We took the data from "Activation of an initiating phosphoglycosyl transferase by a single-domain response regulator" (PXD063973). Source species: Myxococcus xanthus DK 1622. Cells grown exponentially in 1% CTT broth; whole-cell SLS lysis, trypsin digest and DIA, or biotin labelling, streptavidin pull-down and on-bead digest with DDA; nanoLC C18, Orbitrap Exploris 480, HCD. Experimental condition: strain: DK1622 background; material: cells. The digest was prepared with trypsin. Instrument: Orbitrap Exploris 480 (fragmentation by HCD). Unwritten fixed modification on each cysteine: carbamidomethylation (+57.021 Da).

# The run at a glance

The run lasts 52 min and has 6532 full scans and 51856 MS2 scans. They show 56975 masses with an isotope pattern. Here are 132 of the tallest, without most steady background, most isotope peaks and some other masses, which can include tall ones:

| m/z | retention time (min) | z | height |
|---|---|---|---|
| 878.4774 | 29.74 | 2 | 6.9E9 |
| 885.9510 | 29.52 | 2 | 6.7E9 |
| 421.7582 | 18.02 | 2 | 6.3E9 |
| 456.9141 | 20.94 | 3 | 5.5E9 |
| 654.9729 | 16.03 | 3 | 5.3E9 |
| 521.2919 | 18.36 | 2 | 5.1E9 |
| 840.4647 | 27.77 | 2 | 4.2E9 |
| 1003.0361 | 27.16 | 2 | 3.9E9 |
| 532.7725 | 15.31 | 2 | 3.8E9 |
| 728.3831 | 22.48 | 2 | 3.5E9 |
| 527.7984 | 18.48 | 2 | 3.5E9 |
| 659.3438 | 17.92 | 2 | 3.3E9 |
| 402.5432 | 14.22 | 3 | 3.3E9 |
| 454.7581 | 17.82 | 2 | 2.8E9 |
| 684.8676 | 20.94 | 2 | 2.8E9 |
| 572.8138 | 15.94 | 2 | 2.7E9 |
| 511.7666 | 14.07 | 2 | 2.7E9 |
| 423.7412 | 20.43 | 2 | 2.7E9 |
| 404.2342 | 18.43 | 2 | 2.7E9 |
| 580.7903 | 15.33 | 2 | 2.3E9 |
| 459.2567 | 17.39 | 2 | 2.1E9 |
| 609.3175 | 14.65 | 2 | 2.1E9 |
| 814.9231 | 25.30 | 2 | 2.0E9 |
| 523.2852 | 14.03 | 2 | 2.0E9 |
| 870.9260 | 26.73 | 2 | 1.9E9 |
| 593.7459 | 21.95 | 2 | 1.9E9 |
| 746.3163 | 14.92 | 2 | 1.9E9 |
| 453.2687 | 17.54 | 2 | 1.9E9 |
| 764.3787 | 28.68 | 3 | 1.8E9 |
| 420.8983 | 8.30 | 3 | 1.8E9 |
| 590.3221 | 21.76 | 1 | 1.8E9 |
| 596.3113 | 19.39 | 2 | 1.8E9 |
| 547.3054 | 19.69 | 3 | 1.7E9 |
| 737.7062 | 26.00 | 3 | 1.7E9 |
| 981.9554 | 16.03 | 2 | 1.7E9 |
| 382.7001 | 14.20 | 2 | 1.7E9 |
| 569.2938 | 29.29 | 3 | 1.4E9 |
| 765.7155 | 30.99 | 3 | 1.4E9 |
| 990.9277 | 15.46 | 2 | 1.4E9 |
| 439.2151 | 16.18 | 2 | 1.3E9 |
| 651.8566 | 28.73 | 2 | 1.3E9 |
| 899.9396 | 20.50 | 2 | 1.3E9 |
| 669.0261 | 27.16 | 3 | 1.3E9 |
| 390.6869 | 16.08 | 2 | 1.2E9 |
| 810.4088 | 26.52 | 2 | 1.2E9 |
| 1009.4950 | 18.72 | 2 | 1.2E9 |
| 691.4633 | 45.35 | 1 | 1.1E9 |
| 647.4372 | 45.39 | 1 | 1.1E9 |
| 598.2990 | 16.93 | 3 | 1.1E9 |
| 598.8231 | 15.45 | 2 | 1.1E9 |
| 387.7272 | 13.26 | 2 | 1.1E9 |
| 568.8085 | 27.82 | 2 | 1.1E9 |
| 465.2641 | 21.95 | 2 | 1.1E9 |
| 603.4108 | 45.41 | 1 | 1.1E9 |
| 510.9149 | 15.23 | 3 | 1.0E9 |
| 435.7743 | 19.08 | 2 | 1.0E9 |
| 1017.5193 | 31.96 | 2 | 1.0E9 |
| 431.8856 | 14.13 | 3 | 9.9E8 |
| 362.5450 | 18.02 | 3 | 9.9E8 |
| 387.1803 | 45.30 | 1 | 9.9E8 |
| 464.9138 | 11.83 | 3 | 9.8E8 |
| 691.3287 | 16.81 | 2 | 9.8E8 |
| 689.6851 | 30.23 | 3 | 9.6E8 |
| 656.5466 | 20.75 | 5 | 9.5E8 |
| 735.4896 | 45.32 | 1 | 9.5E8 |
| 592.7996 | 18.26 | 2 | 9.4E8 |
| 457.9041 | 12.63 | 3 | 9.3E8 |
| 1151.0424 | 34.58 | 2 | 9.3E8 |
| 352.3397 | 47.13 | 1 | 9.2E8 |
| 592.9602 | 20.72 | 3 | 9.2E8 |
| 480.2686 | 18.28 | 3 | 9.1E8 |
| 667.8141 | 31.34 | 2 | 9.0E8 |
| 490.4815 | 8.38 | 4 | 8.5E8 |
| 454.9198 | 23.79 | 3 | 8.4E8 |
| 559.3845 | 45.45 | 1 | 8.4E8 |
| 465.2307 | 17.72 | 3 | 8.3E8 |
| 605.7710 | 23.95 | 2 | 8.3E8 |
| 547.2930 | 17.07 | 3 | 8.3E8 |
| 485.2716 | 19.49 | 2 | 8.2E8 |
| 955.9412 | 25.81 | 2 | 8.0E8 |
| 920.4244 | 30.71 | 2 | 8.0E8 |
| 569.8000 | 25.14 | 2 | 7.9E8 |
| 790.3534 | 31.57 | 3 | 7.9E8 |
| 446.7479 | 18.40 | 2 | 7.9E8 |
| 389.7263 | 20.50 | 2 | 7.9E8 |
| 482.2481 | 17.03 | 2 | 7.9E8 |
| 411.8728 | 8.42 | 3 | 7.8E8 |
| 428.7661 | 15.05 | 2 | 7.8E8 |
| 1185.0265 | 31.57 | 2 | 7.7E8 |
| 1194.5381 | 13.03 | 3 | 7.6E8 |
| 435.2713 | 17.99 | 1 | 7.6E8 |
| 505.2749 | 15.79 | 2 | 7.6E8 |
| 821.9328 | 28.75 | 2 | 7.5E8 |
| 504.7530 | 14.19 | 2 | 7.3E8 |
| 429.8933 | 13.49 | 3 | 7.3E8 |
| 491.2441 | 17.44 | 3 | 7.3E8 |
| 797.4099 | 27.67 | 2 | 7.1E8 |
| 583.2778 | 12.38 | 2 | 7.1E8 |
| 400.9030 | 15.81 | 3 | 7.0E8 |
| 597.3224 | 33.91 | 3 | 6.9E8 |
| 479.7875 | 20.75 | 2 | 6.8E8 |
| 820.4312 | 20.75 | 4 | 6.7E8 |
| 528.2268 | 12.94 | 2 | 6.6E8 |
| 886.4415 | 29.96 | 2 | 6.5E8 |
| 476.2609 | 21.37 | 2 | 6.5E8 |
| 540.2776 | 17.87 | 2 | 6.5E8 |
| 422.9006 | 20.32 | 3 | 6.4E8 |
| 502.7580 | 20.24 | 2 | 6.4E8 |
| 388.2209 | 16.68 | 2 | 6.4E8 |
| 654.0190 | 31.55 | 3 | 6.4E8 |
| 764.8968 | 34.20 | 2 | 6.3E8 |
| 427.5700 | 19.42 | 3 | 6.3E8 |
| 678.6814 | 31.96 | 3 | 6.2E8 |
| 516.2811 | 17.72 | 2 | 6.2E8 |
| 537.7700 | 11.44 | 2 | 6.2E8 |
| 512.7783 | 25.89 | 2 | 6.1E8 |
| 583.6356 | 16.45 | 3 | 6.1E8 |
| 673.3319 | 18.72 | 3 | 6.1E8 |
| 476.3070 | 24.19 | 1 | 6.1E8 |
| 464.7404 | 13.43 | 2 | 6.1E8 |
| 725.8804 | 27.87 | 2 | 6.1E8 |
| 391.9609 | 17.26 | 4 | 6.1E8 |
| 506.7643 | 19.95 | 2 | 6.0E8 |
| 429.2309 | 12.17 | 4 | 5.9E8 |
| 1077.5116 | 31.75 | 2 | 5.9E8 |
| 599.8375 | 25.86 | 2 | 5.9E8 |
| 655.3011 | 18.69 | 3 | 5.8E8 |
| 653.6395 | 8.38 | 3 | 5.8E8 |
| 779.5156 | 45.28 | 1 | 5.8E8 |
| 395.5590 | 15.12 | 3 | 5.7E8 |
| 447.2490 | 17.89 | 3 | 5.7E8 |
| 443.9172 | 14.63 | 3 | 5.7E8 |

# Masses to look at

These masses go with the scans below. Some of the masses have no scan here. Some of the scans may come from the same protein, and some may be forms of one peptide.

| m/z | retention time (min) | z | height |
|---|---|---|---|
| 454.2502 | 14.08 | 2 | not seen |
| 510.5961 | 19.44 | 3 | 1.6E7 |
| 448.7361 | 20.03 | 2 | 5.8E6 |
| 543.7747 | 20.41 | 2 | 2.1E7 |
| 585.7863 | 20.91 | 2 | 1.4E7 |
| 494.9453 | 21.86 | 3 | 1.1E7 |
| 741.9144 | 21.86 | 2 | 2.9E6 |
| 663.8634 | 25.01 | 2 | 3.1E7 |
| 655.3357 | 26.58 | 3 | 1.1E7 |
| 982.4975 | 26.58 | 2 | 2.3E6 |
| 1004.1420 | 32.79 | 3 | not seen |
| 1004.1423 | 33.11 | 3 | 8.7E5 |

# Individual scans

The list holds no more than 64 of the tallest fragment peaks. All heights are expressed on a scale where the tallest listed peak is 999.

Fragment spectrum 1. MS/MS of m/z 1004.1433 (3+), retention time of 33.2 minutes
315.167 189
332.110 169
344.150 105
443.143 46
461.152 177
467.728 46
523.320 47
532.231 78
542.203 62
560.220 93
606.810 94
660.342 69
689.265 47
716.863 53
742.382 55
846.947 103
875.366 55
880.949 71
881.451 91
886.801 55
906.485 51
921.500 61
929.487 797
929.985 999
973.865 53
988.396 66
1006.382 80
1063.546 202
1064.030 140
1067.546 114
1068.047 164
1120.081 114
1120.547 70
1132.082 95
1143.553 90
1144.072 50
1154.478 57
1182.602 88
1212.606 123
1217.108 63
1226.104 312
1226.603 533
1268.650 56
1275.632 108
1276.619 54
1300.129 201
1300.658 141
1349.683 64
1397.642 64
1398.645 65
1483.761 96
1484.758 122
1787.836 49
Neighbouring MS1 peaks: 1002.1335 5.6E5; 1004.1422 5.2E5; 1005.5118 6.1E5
Fragment assignments:
* 660.342 = y5
* 1212.606 = y11
* 606.810 = y11^2
* 880.949 = y16^2
* 929.487 = y17^2 +P
* 1067.546 = y19^2 +EF
* 1132.082 = y20^2 +E
* 1182.602 = y21^2 +T
* 1226.104 = y22^2 +S
* 1275.632 = y23^2 +V
* 332.110 = b3 +SED
* 461.152 = b4 +E
* 560.220 = b5 +V
* 1006.382 = b9
* 1217.108 = y22-18^2
* 443.143 = b4-18
* 542.203 = b5-18
* 881.451 = y16^2 iso1
* 929.985 = y17^2 iso1
* 1068.047 = y19^2 iso1
* 1226.603 = y22^2 iso1
Match: SEDEVSTEEFPPRPPTPPSPSSPHFLF
Match probability: 90%
Competing matches: none

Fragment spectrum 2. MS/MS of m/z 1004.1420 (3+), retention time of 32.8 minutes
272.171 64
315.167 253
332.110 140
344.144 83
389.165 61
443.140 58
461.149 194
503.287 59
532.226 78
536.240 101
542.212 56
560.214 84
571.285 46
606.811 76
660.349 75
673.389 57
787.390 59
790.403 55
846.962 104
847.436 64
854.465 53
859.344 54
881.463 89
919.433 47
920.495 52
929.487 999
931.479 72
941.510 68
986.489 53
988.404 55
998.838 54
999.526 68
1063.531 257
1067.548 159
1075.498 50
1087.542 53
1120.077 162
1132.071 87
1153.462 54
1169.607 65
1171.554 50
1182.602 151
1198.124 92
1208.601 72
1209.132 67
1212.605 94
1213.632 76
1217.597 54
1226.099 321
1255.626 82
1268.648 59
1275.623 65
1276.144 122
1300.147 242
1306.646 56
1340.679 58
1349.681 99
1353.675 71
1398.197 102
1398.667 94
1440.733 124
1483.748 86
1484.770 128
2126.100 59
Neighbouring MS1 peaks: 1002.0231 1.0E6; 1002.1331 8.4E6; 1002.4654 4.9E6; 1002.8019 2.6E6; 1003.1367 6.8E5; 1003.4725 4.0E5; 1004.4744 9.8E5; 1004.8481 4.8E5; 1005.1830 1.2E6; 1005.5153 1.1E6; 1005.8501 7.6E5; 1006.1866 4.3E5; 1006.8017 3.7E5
The same precursor as scan 1 and at about the same time. The peaks in common include that scan's y11, y11^2, y17^2, y19^2, y20^2, y21^2, y22^2 and y23^2.
Fragment assignments:
* 660.349 = y5
* 931.479 = y8 +PSS
* 1212.605 = y11 +PPS
* 606.811 = y11^2
* 929.487 = y17^2
* 1067.548 = y19^2 +EF
* 1132.071 = y20^2 +E
* 1182.602 = y21^2 +T
* 1226.099 = y22^2 +S
* 1275.623 = y23^2 +V
* 332.110 = b3 +SED
* 461.149 = b4 +E
* 560.214 = b5 +V
* 1153.462 = b10
* 920.495 = y17-18^2
* 1217.597 = y22-17^2
* 443.140 = b4-18
* 542.212 = b5-18
* 859.344 = b8-18
* 532.226 = a5
* 344.144 = internal DEV
Match: SEDEVSTEEFPPRPPTPPSPSSPHFLF
Match probability: 90%
Competing matches: none

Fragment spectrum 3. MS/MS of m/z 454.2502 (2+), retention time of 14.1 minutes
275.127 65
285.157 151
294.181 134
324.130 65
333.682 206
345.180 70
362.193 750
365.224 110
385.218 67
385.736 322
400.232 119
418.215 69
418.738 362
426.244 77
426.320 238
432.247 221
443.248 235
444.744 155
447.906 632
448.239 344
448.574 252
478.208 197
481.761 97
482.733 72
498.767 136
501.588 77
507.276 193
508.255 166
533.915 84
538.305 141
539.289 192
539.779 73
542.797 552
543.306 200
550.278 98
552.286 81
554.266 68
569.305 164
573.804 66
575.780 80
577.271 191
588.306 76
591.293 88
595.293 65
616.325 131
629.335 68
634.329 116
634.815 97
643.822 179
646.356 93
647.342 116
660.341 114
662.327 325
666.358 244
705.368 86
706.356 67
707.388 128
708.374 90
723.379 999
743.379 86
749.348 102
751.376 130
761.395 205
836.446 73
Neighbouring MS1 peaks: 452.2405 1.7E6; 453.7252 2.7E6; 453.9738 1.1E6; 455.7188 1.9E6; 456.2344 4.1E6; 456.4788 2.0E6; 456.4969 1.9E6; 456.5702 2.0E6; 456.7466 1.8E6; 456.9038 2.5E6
Fragment assignments:
* 432.247 = y4
* 569.305 = y5 +H
* 285.157 = y5^2
* 666.358 = y6 +P
* 333.682 = y6^2
* 723.379 = y7 +G
* 362.193 = y7^2
* 418.738 = y8^2 +L
* 662.327 = b7
* 761.395 = b8 +V
* 705.368 = y7-18
* 706.356 = y7-17
* 743.379 = b8-18
* 634.329 = a7
* 324.130 = internal HGE
Match: ALGPHGEVK
Match probability: 90%
Competing matches: none

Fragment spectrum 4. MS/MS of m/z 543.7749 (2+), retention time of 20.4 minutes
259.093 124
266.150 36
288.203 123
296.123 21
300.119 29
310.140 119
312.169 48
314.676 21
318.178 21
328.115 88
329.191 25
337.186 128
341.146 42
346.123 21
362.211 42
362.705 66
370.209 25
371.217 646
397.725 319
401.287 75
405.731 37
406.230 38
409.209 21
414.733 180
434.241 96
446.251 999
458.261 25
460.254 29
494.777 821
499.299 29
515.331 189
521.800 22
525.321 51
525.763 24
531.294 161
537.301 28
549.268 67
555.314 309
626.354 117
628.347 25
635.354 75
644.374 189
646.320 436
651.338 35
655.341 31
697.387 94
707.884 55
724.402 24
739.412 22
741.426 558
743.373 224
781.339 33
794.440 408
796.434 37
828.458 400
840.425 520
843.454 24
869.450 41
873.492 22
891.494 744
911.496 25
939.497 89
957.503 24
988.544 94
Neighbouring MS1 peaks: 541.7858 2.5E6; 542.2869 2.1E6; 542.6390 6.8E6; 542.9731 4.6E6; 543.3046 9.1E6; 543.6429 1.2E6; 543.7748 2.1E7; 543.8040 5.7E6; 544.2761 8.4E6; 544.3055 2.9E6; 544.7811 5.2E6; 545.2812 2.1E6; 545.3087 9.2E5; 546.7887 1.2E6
Fragment assignments:
* 288.203 = y2 +LR
* 401.287 = y3 +L
* 515.331 = y4 +N
* 644.374 = y5 +E
* 741.426 = y6 +P
* 371.217 = y6^2
* 828.458 = y7 +S
* 414.733 = y7^2
* 957.503 = y8 +E
* 259.093 = b2 +EE
* 346.123 = b3 +S
* 724.402 = y6-17
* 362.211 = y6-18^2
* 362.705 = y6-17^2
* 405.731 = y7-18^2
* 939.497 = y8-18
* 328.115 = b3-18
* 781.339 = b7-18
* 341.146 = internal PEN
* 406.230 = y7-18^2 iso1
Match: EESPENLLR
Match probability: 99%
Competing matches: none

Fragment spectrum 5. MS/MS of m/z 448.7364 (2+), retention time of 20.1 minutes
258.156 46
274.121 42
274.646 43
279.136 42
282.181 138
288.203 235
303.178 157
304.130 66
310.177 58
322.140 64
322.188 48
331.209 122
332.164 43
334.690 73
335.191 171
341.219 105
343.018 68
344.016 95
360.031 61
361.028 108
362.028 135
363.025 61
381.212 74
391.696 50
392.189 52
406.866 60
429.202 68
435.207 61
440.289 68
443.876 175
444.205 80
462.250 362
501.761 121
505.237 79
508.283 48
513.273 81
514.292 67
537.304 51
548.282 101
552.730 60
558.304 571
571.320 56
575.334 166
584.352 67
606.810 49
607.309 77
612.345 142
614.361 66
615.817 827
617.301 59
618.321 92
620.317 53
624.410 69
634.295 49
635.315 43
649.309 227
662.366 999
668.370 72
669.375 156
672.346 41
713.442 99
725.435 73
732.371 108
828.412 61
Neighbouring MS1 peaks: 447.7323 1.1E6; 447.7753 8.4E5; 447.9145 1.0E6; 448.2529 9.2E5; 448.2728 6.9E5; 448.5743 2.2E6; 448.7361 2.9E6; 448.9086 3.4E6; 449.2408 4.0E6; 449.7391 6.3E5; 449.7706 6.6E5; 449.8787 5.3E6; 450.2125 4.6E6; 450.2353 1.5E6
Fragment assignments:
* 331.209 = y3 +VGR
* 462.250 = y4 +M
* 575.334 = y5 +L
* 662.366 = y6 +S
* 322.140 = b3 +AYS
* 558.304 = y5-17
* 304.130 = b3-18
* 332.164 = internal SLM
Match: AYSLMVGR
Match probability: 98%
Competing matches: none

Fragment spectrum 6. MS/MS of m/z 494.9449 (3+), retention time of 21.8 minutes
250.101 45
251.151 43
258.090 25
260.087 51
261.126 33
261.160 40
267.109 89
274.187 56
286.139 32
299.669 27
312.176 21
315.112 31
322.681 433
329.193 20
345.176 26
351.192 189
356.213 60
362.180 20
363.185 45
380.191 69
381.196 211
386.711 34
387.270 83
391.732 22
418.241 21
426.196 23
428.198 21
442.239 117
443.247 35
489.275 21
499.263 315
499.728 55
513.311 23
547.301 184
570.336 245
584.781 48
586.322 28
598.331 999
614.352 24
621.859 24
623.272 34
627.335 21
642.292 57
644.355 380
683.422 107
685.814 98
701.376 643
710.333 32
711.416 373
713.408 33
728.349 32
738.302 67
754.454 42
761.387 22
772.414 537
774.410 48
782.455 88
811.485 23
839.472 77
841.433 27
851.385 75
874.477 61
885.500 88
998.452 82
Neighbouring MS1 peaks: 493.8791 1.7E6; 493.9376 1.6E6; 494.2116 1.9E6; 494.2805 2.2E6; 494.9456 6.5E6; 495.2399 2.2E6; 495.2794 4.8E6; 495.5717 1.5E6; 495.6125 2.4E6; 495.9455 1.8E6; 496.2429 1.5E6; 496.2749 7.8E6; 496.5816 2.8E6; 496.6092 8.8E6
Fragment assignments:
* 274.187 = y2 +VR
* 387.270 = y3 +L
* 547.301 = y4 +C
* 644.355 = y5 +P
* 322.681 = y5^2
* 701.376 = y6 +G
* 351.192 = y6^2
* 772.414 = y7 +A
* 386.711 = y7^2
* 885.500 = y8 +L
* 442.239 = b4
* 499.263 = b5 +G
* 598.331 = b6 +V
* 299.669 = b6^2
* 711.416 = b7 +L
* 356.213 = b7^2
* 782.455 = b8 +A
* 391.732 = b8^2
* 839.472 = b9 +G
* 570.336 = a6
* 683.422 = a7
* 754.454 = a8
* 489.275 = parent-17^3
* 258.090 = internal PC
* 286.139 = internal VAD
* 315.112 = internal GPC
* 428.198 = internal GPCL
Match: RVADGVLAGPCLVR
Match probability: 99%
Competing matches: none
Probably co-isolated: LSDGLFLDCCRK/3 at m/z 495.24, with y4 623.272, y5 738.302, y6 851.385, y7 998.452

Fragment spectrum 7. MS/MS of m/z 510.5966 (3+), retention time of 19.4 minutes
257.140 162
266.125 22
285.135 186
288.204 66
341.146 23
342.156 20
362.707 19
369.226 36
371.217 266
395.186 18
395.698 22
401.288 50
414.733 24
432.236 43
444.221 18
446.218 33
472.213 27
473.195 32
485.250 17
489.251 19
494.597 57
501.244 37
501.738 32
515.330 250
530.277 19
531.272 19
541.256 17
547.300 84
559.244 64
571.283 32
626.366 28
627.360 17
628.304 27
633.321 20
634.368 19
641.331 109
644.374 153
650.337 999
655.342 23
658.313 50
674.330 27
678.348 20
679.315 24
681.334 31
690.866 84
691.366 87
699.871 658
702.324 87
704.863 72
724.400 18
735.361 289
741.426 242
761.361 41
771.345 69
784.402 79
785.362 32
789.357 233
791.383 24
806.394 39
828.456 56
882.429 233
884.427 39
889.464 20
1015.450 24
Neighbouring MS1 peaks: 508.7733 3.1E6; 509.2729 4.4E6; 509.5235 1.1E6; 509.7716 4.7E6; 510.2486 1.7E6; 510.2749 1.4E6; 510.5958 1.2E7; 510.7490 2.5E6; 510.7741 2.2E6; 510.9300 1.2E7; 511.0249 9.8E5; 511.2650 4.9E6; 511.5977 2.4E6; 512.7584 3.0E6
Against scan 4, this peptide measures about 443.23 Da heavier. The peaks in common include that scan's y2, y3, y4, y5, y6, y6^2, y7 and y7^2. Moved by the same mass: that scan's b2 to 702.324 (b6 here), b3 to 789.357 (b7 here).
Fragment assignments:
* 288.204 = y2 +LR
* 401.288 = y3 +L
* 515.330 = y4 +N
* 644.374 = y5 +E
* 741.426 = y6 +P
* 371.217 = y6^2
* 828.456 = y7 +S
* 414.733 = y7^2
* 650.337 = y11^2
* 699.871 = y12^2 +V
* 702.324 = b6
* 789.357 = b7 +S
* 395.186 = b7^2
* 1015.450 = b9 +PE
* 626.366 = y5-18
* 724.400 = y6-17
* 362.707 = y6-17^2
* 641.331 = y11-18^2
* 690.866 = y12-18^2
* 771.345 = b7-18
* 674.330 = a6
* 761.361 = a7
* 341.146 = internal PEN
* 472.213 = internal GREE
* 691.366 = y12-18^2 iso1
Match: MVGREESPENLLR
Match probability: 99%
Competing matches: none

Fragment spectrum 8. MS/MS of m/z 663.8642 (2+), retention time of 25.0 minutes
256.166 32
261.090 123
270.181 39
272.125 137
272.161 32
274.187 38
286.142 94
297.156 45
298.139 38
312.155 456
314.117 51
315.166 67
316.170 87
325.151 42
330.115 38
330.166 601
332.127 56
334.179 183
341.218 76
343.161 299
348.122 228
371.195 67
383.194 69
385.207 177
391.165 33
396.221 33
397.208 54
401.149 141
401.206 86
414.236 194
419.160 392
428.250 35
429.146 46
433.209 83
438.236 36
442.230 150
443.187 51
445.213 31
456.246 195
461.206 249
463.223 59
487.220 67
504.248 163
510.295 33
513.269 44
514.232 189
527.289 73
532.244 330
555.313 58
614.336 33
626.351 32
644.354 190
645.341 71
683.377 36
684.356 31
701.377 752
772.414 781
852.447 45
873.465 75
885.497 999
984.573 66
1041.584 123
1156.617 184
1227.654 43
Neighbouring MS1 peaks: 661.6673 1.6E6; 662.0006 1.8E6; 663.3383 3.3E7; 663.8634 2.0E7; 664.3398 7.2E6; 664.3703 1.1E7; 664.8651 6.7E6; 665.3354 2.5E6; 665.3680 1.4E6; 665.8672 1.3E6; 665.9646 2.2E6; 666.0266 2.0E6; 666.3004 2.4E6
Relative to scan 6, the neutral mass is about 156.10 Da lighter. Recurring here: scan 6's y2, y5, y6, y7 and y8. Shifted by that mass: scan 6's b4 to 286.142 (b3 here), b5 to 343.161 (b4 here), b6 to 442.230 (b5 here), b7 to 555.313 (b6 here), b8 to 626.351 (b7 here).
Fragment assignments:
* 274.187 = y2 +VR
* 644.354 = y5 +PCL
* 701.377 = y6 +G
* 772.414 = y7 +A
* 885.497 = y8 +L
* 984.573 = y9 +V
* 1041.584 = y10 +G
* 1156.617 = y11 +D
* 1227.654 = y12 +A
* 614.336 = y12^2
* 286.142 = b3 +VAD
* 343.161 = b4 +G
* 442.230 = b5 +V
* 555.313 = b6 +L
* 626.351 = b7 +A
* 683.377 = b8 +G
* 684.356 = y6-17
* 325.151 = b4-18
* 315.166 = a4
* 414.236 = a5
* 270.181 = internal GVL
* 272.125 = internal DGV
* 341.218 = internal GVLA
* 385.207 = internal DGVL
Match: VADGVLAGPCLVR
Match probability: 99%
Competing matches: none

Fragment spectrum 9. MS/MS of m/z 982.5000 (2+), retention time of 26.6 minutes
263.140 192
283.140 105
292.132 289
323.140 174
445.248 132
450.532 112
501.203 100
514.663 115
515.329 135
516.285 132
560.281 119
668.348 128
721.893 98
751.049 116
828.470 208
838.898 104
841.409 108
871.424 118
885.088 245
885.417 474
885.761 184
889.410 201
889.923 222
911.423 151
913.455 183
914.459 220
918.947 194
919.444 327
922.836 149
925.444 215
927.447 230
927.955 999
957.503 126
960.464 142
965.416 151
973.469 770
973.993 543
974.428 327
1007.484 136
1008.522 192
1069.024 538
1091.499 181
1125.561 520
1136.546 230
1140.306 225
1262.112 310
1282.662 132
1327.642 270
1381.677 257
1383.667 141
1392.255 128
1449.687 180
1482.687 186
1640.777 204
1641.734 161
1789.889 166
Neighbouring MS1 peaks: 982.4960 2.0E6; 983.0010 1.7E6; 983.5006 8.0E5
Against scan 7, the neutral mass is about 434.22 Da heavier. Recurring here: scan 7's y4 and y7. Shifted by that mass: that scan's b6 to 1136.546 (b10 here), b9 to 1449.687 (b13 here).
Fragment assignments:
* 515.329 = y4
* 828.470 = y7 +SPE
* 957.503 = y8 +E
* 1007.484 = b9
* 1136.546 = b10 +E
* 1449.687 = b13 +SPE
* 838.898 = b15^2 +NL
* 1789.889 = b16 +L
* 1282.662 = y11-17
* 973.993 = parent-17^2
Match: AYSLMVGREESPENLLR
Match probability: 60%
Competing matches: something unlisted (40%)

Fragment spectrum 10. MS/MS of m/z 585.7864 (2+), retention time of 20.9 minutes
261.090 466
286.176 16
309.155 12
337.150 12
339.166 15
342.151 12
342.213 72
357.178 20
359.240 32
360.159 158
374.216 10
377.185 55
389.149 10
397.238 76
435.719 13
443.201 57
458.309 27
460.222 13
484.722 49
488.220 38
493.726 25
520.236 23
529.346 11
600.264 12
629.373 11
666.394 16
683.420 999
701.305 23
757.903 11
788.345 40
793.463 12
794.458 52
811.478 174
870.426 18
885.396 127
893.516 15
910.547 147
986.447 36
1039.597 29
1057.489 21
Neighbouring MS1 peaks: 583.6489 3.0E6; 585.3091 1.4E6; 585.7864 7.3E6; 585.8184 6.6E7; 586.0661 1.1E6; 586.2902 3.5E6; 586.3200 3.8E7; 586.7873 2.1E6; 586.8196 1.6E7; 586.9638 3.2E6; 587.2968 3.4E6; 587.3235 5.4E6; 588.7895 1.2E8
Fragment assignments:
* 600.264 = y4
* 701.305 = y5 +T
* 788.345 = y6 +S
* 885.396 = y7 +P
* 443.201 = y7^2
* 986.447 = y8 +T
* 493.726 = y8^2
* 1057.489 = y9 +A
* 286.176 = b3 +IAT
* 342.151 = y5-18^2
* 484.722 = y8-18^2
* 520.236 = y9-18^2
Match: IATPSTYMMR
Match probability: 90%
Competing matches: none
Probably co-isolated: MEVQPGAVALR/2 at m/z 585.82, with b2 261.090, y3 359.240, b3 360.159, y4 458.309, b4 488.220, y5 529.346, y7 683.420, y8 811.478, y9 910.547, y10 1039.597

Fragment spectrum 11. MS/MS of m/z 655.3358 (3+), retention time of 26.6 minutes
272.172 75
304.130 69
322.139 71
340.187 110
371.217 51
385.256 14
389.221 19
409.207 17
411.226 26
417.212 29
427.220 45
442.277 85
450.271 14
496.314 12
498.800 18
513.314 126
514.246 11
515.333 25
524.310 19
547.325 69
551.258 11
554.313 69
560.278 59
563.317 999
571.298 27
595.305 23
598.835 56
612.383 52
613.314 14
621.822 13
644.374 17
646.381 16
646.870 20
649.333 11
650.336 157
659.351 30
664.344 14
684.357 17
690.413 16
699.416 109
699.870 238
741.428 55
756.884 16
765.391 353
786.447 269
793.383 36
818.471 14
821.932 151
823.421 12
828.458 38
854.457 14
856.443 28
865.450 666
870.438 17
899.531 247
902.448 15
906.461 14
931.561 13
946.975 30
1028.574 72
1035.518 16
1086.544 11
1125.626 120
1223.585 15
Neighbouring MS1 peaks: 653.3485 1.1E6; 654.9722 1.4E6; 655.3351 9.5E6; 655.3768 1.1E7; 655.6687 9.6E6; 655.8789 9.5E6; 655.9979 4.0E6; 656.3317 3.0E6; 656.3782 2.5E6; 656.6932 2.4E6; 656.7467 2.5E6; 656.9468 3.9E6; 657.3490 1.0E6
Relative to scan 7, the neutral mass is about 434.22 Da heavier. Recurring here: scan 7's y4, y5, y6, y6^2, y7, y11^2 and y12^2.
Fragment assignments:
* 515.333 = y4
* 644.374 = y5 +E
* 741.428 = y6 +P
* 371.217 = y6^2
* 828.458 = y7 +S
* 1086.544 = y9 +EE
* 621.822 = y10^2 +R
* 650.336 = y11^2 +G
* 699.870 = y12^2 +V
* 765.391 = y13^2 +M
* 821.932 = y14^2 +L
* 865.450 = y15^2 +S
* 946.975 = y16^2 +Y
* 322.139 = b3 +AYS
* 613.314 = y10-17^2
* 756.884 = y13-17^2
* 856.443 = y15-18^2
* 304.130 = b3-18
* 417.212 = b4-18
* 649.333 = parent-18^3
Match: AYSLMVGREESPENLLR
Match probability: 99%
Competing matches: none

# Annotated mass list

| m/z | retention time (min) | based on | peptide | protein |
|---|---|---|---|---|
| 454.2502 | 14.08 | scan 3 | ALGPHGEVK | Serine/threonine protein kinase (Q1DB36) |
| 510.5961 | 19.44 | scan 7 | MVGREESPENLLR | Serine/threonine protein kinase (Q1DB36) |
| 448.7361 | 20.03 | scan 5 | AYSLMVGR | Serine/threonine protein kinase (Q1DB36) |
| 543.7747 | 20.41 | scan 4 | EESPENLLR | Serine/threonine protein kinase (Q1DB36) |
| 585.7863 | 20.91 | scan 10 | IATPSTYMMR | Serine/threonine protein kinase (Q1DB36) |
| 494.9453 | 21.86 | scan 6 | RVADGVLAGPCLVR | Serine/threonine protein kinase (Q1DB36) |
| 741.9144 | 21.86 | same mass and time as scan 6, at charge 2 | RVADGVLAGPCLVR | Serine/threonine protein kinase (Q1DB36) |
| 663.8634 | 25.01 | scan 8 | VADGVLAGPCLVR | Serine/threonine protein kinase (Q1DB36) |
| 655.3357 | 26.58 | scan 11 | AYSLMVGREESPENLLR | Serine/threonine protein kinase (Q1DB36) |
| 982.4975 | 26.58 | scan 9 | AYSLMVGREESPENLLR (uncertain) | Serine/threonine protein kinase (Q1DB36), if the peptide is right |
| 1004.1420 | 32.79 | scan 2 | SEDEVSTEEFPPRPPTPPSPSSPHFLF | Serine/threonine protein kinase (Q1DB36) |
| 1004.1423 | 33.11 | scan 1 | SEDEVSTEEFPPRPPTPPSPSSPHFLF | Serine/threonine protein kinase (Q1DB36) |

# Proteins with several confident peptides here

- Scans 1, 2, 3, 4, 5, 6, 7, 8, 10 and 11: 9 peptides of Serine/threonine protein kinase (MXAN_1892, Q1DB36). These scans cover residues 5-31, 59-72, 74-83, 185-193 and 200-216 of its 390 residues. Scan 9 may belong here too.